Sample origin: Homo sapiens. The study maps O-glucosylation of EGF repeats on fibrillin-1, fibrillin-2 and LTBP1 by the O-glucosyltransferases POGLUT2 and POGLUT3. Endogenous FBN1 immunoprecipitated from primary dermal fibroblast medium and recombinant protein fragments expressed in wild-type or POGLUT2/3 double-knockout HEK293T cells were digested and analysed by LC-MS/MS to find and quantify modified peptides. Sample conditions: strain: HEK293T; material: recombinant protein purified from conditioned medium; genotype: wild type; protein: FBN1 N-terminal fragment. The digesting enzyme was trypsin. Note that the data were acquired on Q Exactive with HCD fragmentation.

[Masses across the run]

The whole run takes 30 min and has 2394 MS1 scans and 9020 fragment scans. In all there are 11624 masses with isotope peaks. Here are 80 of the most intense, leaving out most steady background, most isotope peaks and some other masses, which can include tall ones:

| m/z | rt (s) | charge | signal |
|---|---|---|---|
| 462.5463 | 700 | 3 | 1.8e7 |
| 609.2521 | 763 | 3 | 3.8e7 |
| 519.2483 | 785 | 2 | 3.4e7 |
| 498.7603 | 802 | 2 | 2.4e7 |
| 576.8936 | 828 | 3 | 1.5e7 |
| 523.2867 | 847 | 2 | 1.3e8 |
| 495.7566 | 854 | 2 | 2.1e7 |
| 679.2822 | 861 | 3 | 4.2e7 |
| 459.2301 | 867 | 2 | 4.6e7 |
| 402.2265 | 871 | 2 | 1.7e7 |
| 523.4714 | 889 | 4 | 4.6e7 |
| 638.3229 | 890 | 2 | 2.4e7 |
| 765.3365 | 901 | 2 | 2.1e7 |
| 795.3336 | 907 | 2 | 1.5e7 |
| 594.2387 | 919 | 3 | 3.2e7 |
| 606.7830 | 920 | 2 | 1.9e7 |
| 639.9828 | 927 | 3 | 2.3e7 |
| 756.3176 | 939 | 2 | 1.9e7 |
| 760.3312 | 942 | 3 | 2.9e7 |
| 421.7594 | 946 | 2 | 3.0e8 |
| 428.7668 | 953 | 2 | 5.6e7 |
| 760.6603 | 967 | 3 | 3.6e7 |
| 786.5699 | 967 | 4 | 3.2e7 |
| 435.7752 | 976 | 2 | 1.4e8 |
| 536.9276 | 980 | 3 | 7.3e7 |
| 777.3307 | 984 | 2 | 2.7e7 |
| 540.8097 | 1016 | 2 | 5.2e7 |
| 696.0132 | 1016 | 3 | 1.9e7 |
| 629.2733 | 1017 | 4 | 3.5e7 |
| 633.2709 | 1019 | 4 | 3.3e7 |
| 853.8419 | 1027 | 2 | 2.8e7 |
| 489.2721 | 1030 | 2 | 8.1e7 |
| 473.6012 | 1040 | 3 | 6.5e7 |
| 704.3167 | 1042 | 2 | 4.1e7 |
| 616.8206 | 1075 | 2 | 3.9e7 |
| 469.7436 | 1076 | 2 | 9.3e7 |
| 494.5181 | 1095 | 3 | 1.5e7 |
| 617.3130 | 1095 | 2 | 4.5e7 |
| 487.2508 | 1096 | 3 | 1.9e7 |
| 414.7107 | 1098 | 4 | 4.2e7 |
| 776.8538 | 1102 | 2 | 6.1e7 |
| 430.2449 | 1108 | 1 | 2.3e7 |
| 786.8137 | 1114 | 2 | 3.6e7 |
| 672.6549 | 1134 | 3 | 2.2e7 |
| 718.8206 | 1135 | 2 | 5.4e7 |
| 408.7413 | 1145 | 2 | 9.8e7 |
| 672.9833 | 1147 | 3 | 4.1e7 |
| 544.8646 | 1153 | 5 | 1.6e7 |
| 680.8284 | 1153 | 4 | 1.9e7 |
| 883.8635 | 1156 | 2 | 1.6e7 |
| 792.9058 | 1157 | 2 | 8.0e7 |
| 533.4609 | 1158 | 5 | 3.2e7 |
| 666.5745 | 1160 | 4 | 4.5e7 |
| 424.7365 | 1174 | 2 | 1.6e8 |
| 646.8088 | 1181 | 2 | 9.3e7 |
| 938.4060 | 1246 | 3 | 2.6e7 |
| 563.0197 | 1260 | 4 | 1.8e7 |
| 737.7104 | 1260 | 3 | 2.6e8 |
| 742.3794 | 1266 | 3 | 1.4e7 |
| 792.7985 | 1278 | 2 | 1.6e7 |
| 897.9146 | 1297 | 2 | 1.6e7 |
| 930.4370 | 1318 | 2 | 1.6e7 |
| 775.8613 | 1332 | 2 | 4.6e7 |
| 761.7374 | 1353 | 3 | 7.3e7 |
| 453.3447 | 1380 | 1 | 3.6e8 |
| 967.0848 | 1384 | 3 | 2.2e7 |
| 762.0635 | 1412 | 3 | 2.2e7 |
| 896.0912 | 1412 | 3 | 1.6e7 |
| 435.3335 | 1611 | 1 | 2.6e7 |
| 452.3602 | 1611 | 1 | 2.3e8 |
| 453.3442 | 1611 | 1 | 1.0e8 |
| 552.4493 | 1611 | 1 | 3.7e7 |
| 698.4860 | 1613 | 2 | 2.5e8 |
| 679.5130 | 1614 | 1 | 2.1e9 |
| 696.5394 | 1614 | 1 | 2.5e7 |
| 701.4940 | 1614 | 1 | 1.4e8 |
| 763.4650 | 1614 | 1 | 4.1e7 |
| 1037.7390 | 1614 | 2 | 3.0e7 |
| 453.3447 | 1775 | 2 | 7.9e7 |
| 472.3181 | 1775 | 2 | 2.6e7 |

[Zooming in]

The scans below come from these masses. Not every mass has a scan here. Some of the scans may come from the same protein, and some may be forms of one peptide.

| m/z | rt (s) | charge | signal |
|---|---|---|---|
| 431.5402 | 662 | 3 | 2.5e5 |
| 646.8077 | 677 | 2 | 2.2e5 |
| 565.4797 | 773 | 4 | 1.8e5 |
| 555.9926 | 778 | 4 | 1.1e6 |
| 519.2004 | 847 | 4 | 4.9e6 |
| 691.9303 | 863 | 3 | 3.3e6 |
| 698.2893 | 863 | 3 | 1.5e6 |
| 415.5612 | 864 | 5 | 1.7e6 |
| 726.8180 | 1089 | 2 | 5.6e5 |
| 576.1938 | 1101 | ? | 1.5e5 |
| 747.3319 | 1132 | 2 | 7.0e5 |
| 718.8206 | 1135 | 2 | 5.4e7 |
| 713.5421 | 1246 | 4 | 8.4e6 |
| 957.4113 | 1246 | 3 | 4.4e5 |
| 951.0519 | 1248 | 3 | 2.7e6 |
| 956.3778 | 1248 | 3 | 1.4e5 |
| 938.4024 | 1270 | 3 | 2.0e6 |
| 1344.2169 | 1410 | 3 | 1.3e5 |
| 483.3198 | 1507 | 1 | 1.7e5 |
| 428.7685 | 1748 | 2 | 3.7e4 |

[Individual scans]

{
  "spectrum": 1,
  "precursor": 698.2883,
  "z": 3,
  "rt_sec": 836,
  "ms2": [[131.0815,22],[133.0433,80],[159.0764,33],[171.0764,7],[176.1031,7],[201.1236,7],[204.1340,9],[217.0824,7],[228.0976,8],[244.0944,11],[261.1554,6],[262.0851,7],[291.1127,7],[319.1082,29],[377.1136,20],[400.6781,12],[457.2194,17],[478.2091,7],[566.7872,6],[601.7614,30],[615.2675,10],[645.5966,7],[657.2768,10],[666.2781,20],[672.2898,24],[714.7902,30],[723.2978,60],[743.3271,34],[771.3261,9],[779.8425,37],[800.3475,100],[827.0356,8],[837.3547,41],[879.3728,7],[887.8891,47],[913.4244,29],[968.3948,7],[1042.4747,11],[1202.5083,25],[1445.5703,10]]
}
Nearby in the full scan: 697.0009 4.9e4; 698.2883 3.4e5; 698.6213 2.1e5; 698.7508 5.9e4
Candidate peptides: {"TGC[Carbamidomethyl]TDINEC[Carbamidomethyl]EIGAH[Carbamidomethyl]NC[Carbamidomethyl]GK": "70%"}
Protein: Fibrillin-1 (FBN1, P35555), if the peptide is right
Annotated peaks: 800.3475 y7 | 133.0433 immonium C(cam) | 723.2978 y12(2+) | 837.3547 y14(2+) | 779.8425 y13(2+) | 743.3271 y6 | 159.0764 b2 | 601.7614 y10(2+) | 714.7902 y12-17(2+) | 913.4244 y8 | 319.1082 b3 | 1202.5083 y10 | 672.2898 y5 | 131.0815 a2 | 666.2781 y11(2+) | 377.1136 internal C[Carbamidomethyl]TD | 457.2194 y8(2+) | 400.6781 y7(2+) | 1042.4747 y9 | 244.0944 internal NE | 657.2768 y11-18(2+) | 204.1340 y2 | 771.3261 y13-17(2+) | 879.3728 y15-17(2+) | 291.1127 a3 | 217.0824 internal TD | 645.5966 y16(3+) | 478.2091 y4 | 262.0851 internal C[Carbamidomethyl]T

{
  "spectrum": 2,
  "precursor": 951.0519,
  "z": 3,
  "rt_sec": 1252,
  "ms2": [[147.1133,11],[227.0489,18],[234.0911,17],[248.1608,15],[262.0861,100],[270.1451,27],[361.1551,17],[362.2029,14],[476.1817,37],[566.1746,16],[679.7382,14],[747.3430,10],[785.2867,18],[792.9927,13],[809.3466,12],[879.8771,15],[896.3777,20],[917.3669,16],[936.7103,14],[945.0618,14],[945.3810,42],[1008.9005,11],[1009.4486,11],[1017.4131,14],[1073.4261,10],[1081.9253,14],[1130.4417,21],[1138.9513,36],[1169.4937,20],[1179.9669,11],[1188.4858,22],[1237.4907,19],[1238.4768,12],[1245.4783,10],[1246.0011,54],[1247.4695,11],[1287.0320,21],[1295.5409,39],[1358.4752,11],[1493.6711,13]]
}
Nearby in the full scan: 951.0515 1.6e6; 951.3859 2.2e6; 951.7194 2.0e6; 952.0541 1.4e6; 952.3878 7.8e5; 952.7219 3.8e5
Candidate peptides: {"TC[Carbamidomethyl]VDVNEC[Carbamidomethyl]DLNPNIC[Carbamidomethyl]LSGTC[Carbamidomethyl]ENTK with a potassium ion in place of a proton (+37.956 Da); the site is not settled": "90%"}
Protein: Fibrillin-1 (FBN1, P35555)
Annotated peaks: 262.0861 b2 | 1246.0011 y21(2+) | 945.3810 parent-17(3+) | 1295.5409 y22(2+) | 476.1817 b4 | 1138.9513 y19(2+) | 1188.4858 y20(2+) | 1130.4417 y19-17(2+) | 1287.0320 y22-17(2+) | 1169.4937 y10 | 896.3777 y8 | 1237.4907 y21-17(2+) | 234.0911 a2 | 361.1551 b3 | 917.3669 y23(3+) | 248.1608 y2 | 1081.9253 y18(2+) | 362.2029 y3 | 1017.4131 y17(2+) | 1493.6711 y13 | 809.3466 y7 | 147.1133 y1 | 1008.9005 y17-17(2+) | 1179.9669 y20-17(2+) | 1358.4752 b11 | 747.3430 y13(2+) | 1073.4261 y18-17(2+)

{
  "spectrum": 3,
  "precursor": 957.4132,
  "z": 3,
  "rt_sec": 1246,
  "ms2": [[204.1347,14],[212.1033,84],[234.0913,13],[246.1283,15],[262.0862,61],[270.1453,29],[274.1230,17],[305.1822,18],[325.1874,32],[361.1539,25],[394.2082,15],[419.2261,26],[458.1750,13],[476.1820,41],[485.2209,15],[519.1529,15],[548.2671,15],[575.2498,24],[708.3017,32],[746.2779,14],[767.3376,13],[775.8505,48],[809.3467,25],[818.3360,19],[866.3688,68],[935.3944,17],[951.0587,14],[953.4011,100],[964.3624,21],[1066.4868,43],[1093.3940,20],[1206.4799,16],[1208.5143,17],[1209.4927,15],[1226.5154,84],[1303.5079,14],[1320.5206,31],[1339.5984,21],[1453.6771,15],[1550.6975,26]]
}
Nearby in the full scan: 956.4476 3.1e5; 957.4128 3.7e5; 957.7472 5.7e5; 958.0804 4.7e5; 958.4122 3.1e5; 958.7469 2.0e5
Candidate peptides: no confident match

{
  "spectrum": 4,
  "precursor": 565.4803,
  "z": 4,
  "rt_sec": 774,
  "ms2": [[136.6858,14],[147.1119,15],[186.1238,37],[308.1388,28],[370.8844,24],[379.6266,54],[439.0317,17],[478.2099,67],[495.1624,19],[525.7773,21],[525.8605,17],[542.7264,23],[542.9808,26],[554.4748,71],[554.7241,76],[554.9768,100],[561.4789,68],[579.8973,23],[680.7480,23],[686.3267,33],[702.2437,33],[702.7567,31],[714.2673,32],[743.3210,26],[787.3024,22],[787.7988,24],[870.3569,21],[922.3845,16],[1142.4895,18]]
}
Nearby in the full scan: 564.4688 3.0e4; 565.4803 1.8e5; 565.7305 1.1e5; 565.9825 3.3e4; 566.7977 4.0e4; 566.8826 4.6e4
Candidate peptides: {"GKTGC[Carbamidomethyl]TDINEC[Carbamidomethyl]EIGAHNC[Carbamidomethyl]GK plus a calcium ion in place of two protons (+37.947 Da), site not determined": "40%"}
Protein: Fibrillin-1 (FBN1, P35555), if the peptide is right
Annotated peaks: 478.2099 y4 | 379.6266 b7(2+) | 186.1238 b2 | 702.2437 b12(2+) | 308.1388 y5(2+) | 743.3210 y7 | 787.7988 b14(2+) M+1 | 787.3024 b14(2+) | 147.1119 y1

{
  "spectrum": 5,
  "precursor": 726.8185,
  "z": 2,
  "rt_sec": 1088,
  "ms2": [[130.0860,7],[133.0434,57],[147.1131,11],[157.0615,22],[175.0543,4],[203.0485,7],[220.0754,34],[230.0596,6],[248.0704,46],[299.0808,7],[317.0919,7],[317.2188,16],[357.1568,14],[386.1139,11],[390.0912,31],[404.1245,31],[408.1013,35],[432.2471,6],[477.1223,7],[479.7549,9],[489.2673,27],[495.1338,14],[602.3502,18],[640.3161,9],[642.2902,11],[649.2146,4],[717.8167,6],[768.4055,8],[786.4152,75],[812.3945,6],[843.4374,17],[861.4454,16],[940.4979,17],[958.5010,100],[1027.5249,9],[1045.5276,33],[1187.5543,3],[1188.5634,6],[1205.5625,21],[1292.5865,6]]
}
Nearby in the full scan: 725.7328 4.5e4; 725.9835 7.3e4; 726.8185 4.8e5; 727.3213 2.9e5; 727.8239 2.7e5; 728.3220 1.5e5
Candidate peptides: {"C[Carbamidomethyl]SC[Carbamidomethyl]SPGW[Oxidation]IGDGIK": "65%", "C[Carbamidomethyl]SC[Carbamidomethyl]SP[Oxidation]GWIGDGIK": "10%"}
Protein: Fibrillin-1 (FBN1, P35555), if the peptide is right
Annotated peaks (first sequence): 958.5010 y9 | 786.4152 y7-18 | 133.0434 a1 | 248.0704 b2 | 408.1013 b3 | 220.0754 a2 | 1045.5276 y10 | 390.0912 b3-18 | 489.2673 y5 | 1205.5625 y11 | 602.3502 y6 | 843.4374 y8-18 | 940.4979 y9-18 | 317.2188 y3 | 861.4454 y8 | 495.1338 b4 | 357.1568 internal PGW[Oxidation] | 147.1131 y1 | 642.2902 internal PGW[Oxidation]IGD | 1027.5249 y10-18 | 479.7549 y9(2+) | 130.0860 y1-17 | 477.1223 b4-18 | 432.2471 y4 | 717.8167 parent-18(2+) | 1292.5865 y12 | 230.0596 b2-18 | 1187.5543 y11-18

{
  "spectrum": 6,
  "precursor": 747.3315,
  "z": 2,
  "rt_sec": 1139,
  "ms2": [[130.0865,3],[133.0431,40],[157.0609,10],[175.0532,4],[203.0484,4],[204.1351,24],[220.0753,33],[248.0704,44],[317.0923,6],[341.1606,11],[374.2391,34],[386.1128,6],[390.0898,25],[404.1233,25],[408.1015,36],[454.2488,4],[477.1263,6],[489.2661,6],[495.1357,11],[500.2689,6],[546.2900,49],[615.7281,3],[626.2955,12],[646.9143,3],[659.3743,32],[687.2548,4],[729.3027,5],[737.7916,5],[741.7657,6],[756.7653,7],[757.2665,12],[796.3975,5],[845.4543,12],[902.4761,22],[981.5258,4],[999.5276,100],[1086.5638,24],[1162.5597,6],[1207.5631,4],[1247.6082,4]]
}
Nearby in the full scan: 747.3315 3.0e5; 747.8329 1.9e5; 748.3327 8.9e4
Candidate peptides: none found

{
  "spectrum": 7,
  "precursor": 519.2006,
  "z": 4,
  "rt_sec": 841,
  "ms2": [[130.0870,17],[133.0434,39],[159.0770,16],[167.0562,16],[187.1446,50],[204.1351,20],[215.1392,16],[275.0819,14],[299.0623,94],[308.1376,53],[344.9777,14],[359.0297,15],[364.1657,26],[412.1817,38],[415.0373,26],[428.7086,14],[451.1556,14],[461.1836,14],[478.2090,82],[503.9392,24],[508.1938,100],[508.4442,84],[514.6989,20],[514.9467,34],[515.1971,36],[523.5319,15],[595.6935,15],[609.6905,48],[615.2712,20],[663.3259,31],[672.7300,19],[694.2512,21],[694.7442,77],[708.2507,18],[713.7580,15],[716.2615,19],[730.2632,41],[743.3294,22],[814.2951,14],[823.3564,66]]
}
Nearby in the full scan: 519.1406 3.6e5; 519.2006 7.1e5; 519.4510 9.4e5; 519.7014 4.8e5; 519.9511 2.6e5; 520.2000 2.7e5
Candidate peptides: {"TGC[Carbamidomethyl]TDINEC[Carbamidomethyl]EIGAHNC[Carbamidomethyl]GK + a calcium ion in place of two protons (+37.947 Da) (site open)": "40%"}
Protein: Fibrillin-1 (FBN1, P35555), if the peptide is right
Annotated peaks: 478.2090 y4 | 308.1376 y5(2+) | 133.0434 immonium C(cam) | 515.1971 parent-17(4+) M+1 | 514.9467 parent-17(4+) | 364.1657 y3 | 743.3294 y7 | 204.1351 y2 | 514.6989 parent-18(4+) | 615.2712 y5 | 130.0870 y1-17 | 159.0770 b2 | 713.7580 y12(2+) | 461.1836 y4-17 | 428.7086 y8(2+)

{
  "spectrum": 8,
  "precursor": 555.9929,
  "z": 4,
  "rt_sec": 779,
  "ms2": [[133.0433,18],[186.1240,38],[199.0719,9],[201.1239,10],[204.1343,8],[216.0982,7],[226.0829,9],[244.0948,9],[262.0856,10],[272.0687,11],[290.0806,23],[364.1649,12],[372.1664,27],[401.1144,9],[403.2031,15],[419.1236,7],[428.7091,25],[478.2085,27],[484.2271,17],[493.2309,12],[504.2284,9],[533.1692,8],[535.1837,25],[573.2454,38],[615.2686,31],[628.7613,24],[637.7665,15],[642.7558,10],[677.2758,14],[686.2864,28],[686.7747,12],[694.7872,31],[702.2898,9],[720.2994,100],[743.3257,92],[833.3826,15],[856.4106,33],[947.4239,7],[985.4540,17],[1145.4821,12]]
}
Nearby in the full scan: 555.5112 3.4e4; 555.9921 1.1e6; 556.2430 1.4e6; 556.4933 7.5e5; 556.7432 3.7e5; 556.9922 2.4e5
Candidate peptides: {"GKTGC[Carbamidomethyl]TDINEC[Carbamidomethyl]EIGAHNC[Carbamidomethyl]GK": "99%"}
Protein: Fibrillin-1 (FBN1, P35555)
Annotated peaks: 720.2994 b7 | 743.3257 y7 | 573.2454 y10(2+) | 186.1240 b2 | 856.4106 y8 | 615.2686 y5 | 694.7872 y12(2+) | 372.1664 y7(2+) | 478.2085 y4 | 428.7091 y8(2+) | 628.7613 y11-18(2+) | 290.0806 internal EC[Carbamidomethyl] | 133.0433 immonium C(cam) | 484.2271 y9-18(2+) | 985.4540 y9 | 833.3826 b8 | 637.7665 y11(2+) | 1145.4821 y10 | 364.1649 y3 | 493.2309 y9(2+) | 272.0687 internal EC[Carbamidomethyl]-18 | 262.0856 internal C[Carbamidomethyl]T | 244.0948 internal NE | 702.2898 b7-18 | 401.1144 internal EC[Carbamidomethyl]E-18 | 226.0829 internal NE-18 | 504.2284 b5 | 204.1343 y2 | 533.1692 internal NEC[Carbamidomethyl]E | 419.1236 internal EC[Carbamidomethyl]E | 216.0982 internal NE-28 | 947.4239 b9

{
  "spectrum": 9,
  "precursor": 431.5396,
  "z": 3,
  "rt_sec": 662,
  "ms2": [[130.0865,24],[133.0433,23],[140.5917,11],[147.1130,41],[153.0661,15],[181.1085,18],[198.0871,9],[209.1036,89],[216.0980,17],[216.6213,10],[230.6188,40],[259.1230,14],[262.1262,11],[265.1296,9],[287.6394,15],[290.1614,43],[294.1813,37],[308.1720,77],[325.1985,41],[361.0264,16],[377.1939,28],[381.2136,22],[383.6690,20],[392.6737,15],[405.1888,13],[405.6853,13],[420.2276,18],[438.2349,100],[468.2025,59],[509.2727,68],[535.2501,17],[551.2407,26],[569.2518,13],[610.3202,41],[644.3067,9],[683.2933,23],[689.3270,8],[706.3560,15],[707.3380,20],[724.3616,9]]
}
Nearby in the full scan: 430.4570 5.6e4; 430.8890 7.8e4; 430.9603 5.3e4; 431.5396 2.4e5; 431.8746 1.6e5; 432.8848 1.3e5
Candidate peptides: {"HAVC[Carbamidomethyl]TNTAGSFK": "99%"}
Protein: Fibrillin-1 (FBN1, P35555)
Annotated peaks: 438.2349 y4 | 209.1036 b2 | 308.1720 b3 | 509.2727 y5 | 468.2025 b4 | 290.1614 b3-18 | 147.1130 y1 | 610.3202 y6 | 294.1813 y2 | 551.2407 b5-18 | 130.0865 y1-17 | 133.0433 immonium C(cam) | 683.2933 b6 | 381.2136 y3 | 383.6690 b7-18(2+) | 707.3380 y7-17 | 181.1085 a2 | 420.2276 y4-18 | 216.0980 internal TN | 706.3560 y7-18 | 392.6737 b7(2+) | 569.2518 b5 | 724.3616 y7 | 198.0871 internal TN-18

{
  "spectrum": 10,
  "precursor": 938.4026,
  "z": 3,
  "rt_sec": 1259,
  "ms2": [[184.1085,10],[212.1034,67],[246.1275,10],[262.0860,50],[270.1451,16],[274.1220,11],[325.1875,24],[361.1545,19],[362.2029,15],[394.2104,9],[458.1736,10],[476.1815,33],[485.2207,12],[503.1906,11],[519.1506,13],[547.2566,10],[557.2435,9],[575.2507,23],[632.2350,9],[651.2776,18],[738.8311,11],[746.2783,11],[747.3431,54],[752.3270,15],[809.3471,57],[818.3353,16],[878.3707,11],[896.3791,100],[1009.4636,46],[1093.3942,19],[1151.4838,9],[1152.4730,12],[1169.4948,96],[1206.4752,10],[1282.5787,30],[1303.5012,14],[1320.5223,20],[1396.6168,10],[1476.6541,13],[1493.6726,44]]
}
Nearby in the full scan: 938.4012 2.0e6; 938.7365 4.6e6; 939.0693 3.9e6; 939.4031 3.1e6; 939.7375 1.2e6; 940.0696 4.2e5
Relative to scan 2, this peptide measures about 37.95 Da lighter. The peaks in common include that scan's b3, b4, y3, y7, y8, y10, y13 and y13(2+). Moved by the same mass: that scan's b11 to 1320.5223.
Candidate peptides: {"TC[Carbamidomethyl]VDVNEC[Carbamidomethyl]DLNPNIC[Carbamidomethyl]LSGTC[Carbamidomethyl]ENTK": "99%"}
Protein: Fibrillin-1 (FBN1, P35555)
Annotated peaks: 896.3791 y8 | 1169.4948 y10 | 212.1034 internal NP | 809.3471 y7 | 747.3431 y13(2+) | 262.0860 b2 | 1009.4636 y9 | 1493.6726 y13 | 476.1815 b4 | 1282.5787 y11 | 325.1875 internal LNP | 575.2507 b5 | 1320.5223 b11 | 1093.3942 b9 | 361.1545 b3 | 651.2776 y5 | 818.3353 b7 | 362.2029 y3 | 752.3270 y6 | 1303.5012 b11-17 | 519.1506 internal NEC[Carbamidomethyl]D | 1476.6541 y13-17 | 1152.4730 y10-17 | 485.2207 internal PNIC[Carbamidomethyl] | 274.1220 internal IC[Carbamidomethyl] | 878.3707 y8-18 | 503.1906 internal VNEC[Carbamidomethyl] | 738.8311 y13-17(2+) | 458.1736 b4-18 | 547.2566 a5 | 246.1275 y4(2+) | 1206.4752 b10 | 1396.6168 y12 | 184.1085 internal NP-28 | 1151.4838 y10-18 | 557.2435 b5-18

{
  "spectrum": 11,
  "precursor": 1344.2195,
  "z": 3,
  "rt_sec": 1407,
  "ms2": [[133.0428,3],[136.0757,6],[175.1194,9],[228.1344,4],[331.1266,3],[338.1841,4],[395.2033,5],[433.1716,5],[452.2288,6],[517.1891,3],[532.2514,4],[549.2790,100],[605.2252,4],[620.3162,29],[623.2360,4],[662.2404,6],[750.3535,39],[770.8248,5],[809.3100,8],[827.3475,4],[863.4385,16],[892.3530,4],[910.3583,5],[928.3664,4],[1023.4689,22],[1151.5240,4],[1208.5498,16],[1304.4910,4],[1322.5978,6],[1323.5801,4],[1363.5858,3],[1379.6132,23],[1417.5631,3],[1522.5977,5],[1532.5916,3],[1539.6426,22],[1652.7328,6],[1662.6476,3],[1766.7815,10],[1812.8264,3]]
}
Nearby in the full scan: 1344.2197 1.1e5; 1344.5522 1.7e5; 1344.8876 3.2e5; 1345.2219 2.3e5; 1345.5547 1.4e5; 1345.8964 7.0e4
Candidate peptides: unknown

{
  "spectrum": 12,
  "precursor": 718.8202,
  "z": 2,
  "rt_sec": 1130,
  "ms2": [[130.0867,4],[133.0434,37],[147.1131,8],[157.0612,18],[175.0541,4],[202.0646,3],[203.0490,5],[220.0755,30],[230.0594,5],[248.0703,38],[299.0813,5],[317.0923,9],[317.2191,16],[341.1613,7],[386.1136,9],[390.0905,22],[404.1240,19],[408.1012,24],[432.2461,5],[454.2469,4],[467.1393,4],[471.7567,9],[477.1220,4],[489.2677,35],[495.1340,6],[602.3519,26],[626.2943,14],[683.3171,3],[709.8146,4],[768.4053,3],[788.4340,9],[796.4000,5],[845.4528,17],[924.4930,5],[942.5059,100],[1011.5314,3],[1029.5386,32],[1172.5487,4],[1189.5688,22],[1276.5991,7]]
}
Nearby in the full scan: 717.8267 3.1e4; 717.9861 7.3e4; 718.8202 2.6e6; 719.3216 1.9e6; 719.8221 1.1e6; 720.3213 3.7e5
Candidate peptides: {"C[Carbamidomethyl]SC[Carbamidomethyl]SPGWIGDGIK": "99%"}
Protein: Fibrillin-1 (FBN1, P35555)
Annotated peaks: 942.5059 y9 | 248.0703 b2 | 133.0434 a1 | 489.2677 y5 | 1029.5386 y10 | 220.0755 a2 | 602.3519 y6 | 408.1012 b3 | 390.0905 b3-18 | 1189.5688 y11 | 845.4528 y8 | 317.2191 y3 | 626.2943 internal PGWIGD | 788.4340 y7 | 471.7567 y9(2+) | 147.1131 y1 | 341.1613 internal PGW | 1276.5991 y12 | 495.1340 b4 | 432.2461 y4 | 924.4930 y9-18 | 230.0594 b2-18 | 130.0867 y1-17 | 1172.5487 y11-17 | 709.8146 parent-18(2+) | 454.2469 internal PGWI | 467.1393 a4 | 477.1220 b4-18 | 1011.5314 y10-18

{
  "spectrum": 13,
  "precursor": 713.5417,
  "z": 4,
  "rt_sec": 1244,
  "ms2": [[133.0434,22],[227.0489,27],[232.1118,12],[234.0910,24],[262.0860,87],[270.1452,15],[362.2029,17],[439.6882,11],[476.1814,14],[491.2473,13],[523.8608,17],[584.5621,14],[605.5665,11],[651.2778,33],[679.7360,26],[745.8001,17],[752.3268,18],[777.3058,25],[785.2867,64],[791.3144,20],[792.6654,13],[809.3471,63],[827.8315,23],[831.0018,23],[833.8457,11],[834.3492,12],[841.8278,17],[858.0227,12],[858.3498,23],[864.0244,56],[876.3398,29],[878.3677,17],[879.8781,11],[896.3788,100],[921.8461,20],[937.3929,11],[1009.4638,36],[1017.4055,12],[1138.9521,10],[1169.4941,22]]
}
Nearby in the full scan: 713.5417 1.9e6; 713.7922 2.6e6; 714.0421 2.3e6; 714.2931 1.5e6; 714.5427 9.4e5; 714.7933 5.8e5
Same neutral mass as scan 2, in a different charge state and at about the same time. Shared peaks include that scan's b2, b4, y3, y7, y8, y10, y17(2+) and y19(2+).
Candidate peptides: {"TC[Carbamidomethyl]VDVNEC[Carbamidomethyl]DLNPNIC[Carbamidomethyl]LSGTC[Carbamidomethyl]ENTK, carrying a potassium ion in place of a proton (+37.956 Da) at an undetermined site": "90%"}
Protein: Fibrillin-1 (FBN1, P35555)
Annotated peaks: 896.3788 y8 | 262.0860 b2 | 809.3471 y7 | 1009.4638 y9 | 651.2778 y5 | 234.0910 a2 | 133.0434 immonium C(cam) | 1169.4941 y10 | 752.3268 y6 | 878.3677 y8-18 | 362.2029 y3 | 476.1814 b4 | 491.2473 y4 | 1017.4055 y17(2+) | 937.3929 y16(2+) | 439.6882 y8-18(2+) | 1138.9521 y19(2+)

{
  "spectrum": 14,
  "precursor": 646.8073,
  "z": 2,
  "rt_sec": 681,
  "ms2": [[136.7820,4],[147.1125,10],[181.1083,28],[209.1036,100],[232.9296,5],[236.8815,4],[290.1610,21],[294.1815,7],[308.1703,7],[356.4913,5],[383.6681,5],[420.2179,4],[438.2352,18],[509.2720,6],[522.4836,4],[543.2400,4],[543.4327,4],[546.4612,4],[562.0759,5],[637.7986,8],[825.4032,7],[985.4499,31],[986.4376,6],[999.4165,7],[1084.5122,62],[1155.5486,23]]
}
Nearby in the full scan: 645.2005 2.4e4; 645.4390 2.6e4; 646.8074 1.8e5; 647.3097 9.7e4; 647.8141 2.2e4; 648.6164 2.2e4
Same neutral mass as scan 9, in a different charge state and at about the same time. Recurring here: that scan's b2, b3, y1, y2, y4 and y5.
Candidate peptides: {"HAVC[Carbamidomethyl]TNTAGSFK": "99%"}
Protein: Fibrillin-1 (FBN1, P35555)
Annotated peaks: 209.1036 b2 | 1084.5122 y10 | 985.4499 y9 | 181.1083 a2 | 1155.5486 y11 | 290.1610 b3-18 | 438.2352 y4 | 147.1125 y1 | 637.7986 parent-18(2+) | 294.1815 y2 | 308.1703 b3 | 825.4032 y8 | 509.2720 y5 | 383.6681 b7-18(2+)

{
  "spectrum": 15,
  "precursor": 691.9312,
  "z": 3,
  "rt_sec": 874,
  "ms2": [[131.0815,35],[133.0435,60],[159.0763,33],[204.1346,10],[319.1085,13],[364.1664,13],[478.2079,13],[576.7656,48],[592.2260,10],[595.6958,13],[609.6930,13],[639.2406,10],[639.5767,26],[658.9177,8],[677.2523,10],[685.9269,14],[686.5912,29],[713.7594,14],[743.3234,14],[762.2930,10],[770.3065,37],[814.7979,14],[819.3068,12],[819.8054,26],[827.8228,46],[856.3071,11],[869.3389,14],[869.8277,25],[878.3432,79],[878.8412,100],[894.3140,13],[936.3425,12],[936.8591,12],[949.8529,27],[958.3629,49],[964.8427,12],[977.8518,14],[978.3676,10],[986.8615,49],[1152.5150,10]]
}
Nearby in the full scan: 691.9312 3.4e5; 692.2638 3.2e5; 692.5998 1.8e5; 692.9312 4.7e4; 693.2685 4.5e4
Against scan 8, the neutral mass is about 147.17 Da lighter. The peaks in common include that scan's y2, y3, y4 and y7.
Candidate peptides: {"TGC[Carbamidomethyl]TDINEC[Carbamidomethyl]EIGAHNC[Carbamidomethyl]GK with a calcium ion in place of two protons (+37.947 Da) (unlocalised)": "90%"}
Protein: Fibrillin-1 (FBN1, P35555)
Annotated peaks: 878.8412 y15(2+) M+1 | 878.3432 y15(2+) | 133.0435 immonium C(cam) | 958.3629 y16(2+) | 986.8615 y17(2+) | 827.8228 y14(2+) | 770.3065 y13(2+) | 131.0815 a2 | 159.0763 b2 | 949.8529 y16-17(2+) | 869.8277 y15-17(2+) | 869.3389 y15-18(2+) | 713.7594 y12(2+) | 743.3234 y7 | 977.8518 y17-18(2+) | 685.9269 parent-18(3+) | 319.1085 b3 | 364.1664 y3 | 478.2079 y4 | 819.3068 y14-17(2+) | 204.1346 y2 | 592.2260 y10(2+) | 978.3676 y17-17(2+) | 639.2406 y16(3+)

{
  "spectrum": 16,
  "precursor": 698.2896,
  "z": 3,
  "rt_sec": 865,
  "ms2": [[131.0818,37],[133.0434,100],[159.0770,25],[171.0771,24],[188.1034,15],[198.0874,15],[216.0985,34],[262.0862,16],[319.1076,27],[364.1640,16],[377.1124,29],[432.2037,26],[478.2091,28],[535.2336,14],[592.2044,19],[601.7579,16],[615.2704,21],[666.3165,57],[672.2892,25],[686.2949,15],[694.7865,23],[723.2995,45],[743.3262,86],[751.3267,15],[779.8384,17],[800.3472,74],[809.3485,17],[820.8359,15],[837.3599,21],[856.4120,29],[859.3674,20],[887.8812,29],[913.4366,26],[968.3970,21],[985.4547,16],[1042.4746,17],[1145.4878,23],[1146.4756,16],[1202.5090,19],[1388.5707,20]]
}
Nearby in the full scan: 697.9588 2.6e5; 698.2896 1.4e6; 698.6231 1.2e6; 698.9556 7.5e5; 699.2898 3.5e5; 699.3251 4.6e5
Candidate peptides: {"TGC[Carbamidomethyl]TDINEC[Carbamidomethyl]EIGAH[Carbamidomethyl]NC[Carbamidomethyl]GK": "35%", "[Carbamidomethyl]-TGC[Carbamidomethyl]TDINEC[Carbamidomethyl]EIGAHNC[Carbamidomethyl]GK": "25%", "TGC[Carbamidomethyl]TD[Carbamidomethyl]INEC[Carbamidomethyl]EIGAHNC[Carbamidomethyl]GK": "5%", "TGC[Carbamidomethyl]TDINEC[Carbamidomethyl]E[Carbamidomethyl]IGAHNC[Carbamidomethyl]GK": "5%"}
Protein: Fibrillin-1 (FBN1, P35555), if the peptide is right
Annotated peaks (first sequence): 133.0434 immonium C(cam) | 743.3262 y6 | 800.3472 y7 | 723.2995 y12(2+) | 131.0818 a2 | 377.1124 internal C[Carbamidomethyl]TD | 887.8812 y15(2+) | 478.2091 y4 | 319.1076 b3 | 913.4366 y8 | 672.2892 y5 | 159.0770 b2 | 837.3599 y14(2+) | 1202.5090 y10 | 1042.4746 y9 | 779.8384 y13(2+) | 364.1640 y3 | 262.0862 internal C[Carbamidomethyl]T | 601.7579 y10(2+)

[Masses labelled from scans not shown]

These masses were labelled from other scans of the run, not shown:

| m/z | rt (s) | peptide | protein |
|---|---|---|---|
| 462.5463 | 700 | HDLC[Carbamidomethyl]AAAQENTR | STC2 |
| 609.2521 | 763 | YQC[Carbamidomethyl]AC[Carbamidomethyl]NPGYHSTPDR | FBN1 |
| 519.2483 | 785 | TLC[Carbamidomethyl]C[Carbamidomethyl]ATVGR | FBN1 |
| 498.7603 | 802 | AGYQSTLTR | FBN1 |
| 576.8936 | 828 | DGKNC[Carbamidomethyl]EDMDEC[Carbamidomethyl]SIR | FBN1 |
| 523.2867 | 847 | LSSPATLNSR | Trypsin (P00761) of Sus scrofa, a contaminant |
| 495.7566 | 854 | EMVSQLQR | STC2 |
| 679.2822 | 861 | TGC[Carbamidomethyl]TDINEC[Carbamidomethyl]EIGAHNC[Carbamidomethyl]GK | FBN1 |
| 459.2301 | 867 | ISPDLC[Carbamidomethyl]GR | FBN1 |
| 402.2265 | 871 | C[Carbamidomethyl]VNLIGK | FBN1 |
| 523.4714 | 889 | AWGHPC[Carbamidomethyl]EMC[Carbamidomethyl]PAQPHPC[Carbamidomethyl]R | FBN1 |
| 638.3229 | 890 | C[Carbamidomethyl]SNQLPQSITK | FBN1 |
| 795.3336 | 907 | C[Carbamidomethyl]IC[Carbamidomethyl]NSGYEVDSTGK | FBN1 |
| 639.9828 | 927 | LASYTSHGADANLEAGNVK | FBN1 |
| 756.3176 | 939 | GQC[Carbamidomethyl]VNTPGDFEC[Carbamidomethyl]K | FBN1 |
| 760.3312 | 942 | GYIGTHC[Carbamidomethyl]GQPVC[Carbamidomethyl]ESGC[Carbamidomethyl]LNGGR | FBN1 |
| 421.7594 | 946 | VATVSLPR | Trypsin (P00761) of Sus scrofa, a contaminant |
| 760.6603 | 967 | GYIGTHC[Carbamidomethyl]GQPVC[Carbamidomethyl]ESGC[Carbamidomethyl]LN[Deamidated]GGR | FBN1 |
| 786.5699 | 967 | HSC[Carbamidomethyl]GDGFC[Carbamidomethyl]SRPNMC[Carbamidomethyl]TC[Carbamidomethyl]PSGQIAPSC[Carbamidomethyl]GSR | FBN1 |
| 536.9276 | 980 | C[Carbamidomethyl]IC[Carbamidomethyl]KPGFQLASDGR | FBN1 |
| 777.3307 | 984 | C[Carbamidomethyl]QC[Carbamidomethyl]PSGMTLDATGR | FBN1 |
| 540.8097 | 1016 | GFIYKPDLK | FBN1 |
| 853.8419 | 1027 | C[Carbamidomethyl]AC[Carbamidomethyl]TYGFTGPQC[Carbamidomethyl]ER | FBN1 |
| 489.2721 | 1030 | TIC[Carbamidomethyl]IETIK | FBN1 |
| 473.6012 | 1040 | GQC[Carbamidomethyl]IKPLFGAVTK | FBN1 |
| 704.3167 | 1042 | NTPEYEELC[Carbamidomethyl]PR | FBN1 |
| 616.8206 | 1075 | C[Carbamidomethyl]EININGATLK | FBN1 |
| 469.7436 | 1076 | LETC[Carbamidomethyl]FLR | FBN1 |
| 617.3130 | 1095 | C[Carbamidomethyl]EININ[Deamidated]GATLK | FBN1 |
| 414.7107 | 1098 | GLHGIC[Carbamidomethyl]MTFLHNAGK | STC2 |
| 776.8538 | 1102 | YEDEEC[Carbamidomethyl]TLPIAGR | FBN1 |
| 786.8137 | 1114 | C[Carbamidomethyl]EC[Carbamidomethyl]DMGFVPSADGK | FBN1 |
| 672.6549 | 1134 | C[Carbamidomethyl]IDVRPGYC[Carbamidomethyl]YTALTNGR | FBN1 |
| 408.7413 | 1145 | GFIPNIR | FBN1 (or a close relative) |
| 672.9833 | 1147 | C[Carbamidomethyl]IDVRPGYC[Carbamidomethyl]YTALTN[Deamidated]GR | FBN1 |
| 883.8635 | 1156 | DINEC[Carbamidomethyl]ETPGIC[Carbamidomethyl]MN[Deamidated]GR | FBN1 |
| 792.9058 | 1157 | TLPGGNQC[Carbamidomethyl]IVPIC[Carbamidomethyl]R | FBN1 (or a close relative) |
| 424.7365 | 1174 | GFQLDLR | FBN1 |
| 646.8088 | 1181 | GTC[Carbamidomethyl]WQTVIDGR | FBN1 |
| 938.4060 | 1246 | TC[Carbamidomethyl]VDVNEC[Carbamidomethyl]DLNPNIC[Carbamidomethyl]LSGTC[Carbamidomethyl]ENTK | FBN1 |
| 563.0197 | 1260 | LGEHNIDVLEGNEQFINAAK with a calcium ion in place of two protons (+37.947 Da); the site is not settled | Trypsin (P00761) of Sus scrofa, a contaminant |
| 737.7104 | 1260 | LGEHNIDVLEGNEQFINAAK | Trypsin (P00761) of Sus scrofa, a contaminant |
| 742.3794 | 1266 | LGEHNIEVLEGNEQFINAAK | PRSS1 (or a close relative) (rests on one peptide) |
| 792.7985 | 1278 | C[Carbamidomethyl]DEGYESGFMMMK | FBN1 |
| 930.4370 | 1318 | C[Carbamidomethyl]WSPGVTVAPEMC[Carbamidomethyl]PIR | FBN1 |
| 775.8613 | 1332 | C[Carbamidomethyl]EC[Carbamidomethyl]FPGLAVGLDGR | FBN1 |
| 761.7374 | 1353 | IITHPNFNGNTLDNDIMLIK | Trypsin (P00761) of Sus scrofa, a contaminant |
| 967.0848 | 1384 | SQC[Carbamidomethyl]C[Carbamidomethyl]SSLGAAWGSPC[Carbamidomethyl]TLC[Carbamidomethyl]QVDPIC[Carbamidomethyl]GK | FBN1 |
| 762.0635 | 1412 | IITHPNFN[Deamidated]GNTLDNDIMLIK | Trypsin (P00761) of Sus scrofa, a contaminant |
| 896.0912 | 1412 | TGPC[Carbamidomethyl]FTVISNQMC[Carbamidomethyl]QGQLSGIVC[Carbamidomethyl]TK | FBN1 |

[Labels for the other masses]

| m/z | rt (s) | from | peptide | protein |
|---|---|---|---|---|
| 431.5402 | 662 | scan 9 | HAVC[Carbamidomethyl]TNTAGSFK | FBN1 |
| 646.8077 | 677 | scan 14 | HAVC[Carbamidomethyl]TNTAGSFK | FBN1 |
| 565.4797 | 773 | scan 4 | GKTGC[Carbamidomethyl]TDINEC[Carbamidomethyl]EIGAHNC[Carbamidomethyl]GK plus a calcium ion in place of two protons (+37.947 Da), site not determined (only a guess) | FBN1, if the peptide is right |
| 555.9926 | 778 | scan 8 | GKTGC[Carbamidomethyl]TDINEC[Carbamidomethyl]EIGAHNC[Carbamidomethyl]GK | FBN1 |
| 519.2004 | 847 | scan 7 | TGC[Carbamidomethyl]TDINEC[Carbamidomethyl]EIGAHNC[Carbamidomethyl]GK with a calcium ion in place of two protons (+37.947 Da) (unlocalised) (only a guess) | FBN1, if the peptide is right |
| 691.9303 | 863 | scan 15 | TGC[Carbamidomethyl]TDINEC[Carbamidomethyl]EIGAHNC[Carbamidomethyl]GK with a calcium ion in place of two protons (+37.947 Da) (unlocalised) | FBN1 |
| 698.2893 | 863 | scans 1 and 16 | TGC[Carbamidomethyl]TDINEC[Carbamidomethyl]EIGAH[Carbamidomethyl]NC[Carbamidomethyl]GK (uncertain) | FBN1, if the peptide is right |
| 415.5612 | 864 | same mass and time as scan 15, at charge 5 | TGC[Carbamidomethyl]TDINEC[Carbamidomethyl]EIGAHNC[Carbamidomethyl]GK and a calcium ion in place of two protons (+37.947 Da), position not fixed by the fragments | FBN1 |
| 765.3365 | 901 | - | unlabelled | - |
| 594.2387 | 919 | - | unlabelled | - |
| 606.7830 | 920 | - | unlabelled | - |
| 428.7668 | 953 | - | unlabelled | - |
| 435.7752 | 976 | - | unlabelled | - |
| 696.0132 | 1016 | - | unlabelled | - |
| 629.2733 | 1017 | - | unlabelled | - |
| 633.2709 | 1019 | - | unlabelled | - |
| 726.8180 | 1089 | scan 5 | C[Carbamidomethyl]SC[Carbamidomethyl]SPGW[Oxidation]IGDGIK (uncertain) | FBN1, if the peptide is right |
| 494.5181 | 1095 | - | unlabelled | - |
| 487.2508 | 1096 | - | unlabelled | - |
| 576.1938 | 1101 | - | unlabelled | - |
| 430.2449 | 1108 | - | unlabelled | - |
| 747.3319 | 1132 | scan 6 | unlabelled | - |
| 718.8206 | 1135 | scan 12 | C[Carbamidomethyl]SC[Carbamidomethyl]SPGWIGDGIK | FBN1 |
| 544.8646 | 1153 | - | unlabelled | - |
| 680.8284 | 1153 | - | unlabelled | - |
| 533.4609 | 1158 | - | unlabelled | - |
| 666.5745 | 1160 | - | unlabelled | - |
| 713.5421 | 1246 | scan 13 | TC[Carbamidomethyl]VDVNEC[Carbamidomethyl]DLNPNIC[Carbamidomethyl]LSGTC[Carbamidomethyl]ENTK, carrying a potassium ion in place of a proton (+37.956 Da) at an undetermined site | FBN1 |
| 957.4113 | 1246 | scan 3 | unlabelled | - |
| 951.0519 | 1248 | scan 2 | TC[Carbamidomethyl]VDVNEC[Carbamidomethyl]DLNPNIC[Carbamidomethyl]LSGTC[Carbamidomethyl]ENTK + a potassium ion in place of a proton (+37.956 Da) (site open) | FBN1 |
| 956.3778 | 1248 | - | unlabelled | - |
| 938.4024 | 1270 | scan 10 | TC[Carbamidomethyl]VDVNEC[Carbamidomethyl]DLNPNIC[Carbamidomethyl]LSGTC[Carbamidomethyl]ENTK | FBN1 |
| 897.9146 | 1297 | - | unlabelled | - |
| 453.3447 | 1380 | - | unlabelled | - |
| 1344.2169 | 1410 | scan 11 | unlabelled | - |
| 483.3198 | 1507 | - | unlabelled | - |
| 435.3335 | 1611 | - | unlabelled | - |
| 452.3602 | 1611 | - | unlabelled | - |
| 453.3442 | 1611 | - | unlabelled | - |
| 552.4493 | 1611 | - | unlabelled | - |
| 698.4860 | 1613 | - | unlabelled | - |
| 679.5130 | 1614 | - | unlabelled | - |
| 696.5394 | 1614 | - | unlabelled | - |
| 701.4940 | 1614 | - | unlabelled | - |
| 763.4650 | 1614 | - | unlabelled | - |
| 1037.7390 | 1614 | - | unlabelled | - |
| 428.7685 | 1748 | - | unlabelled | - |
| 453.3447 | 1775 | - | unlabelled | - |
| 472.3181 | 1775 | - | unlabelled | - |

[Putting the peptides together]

- Scans 2, 8, 9, 10, 12, 13, 14 and 15: 5 peptides of Fibrillin-1 (FBN1, P35555). These scans cover residues 1277-1300 and 1316-1360 of its 2871 residues. Scans 1, 4, 5, 7 and 16 may belong here too.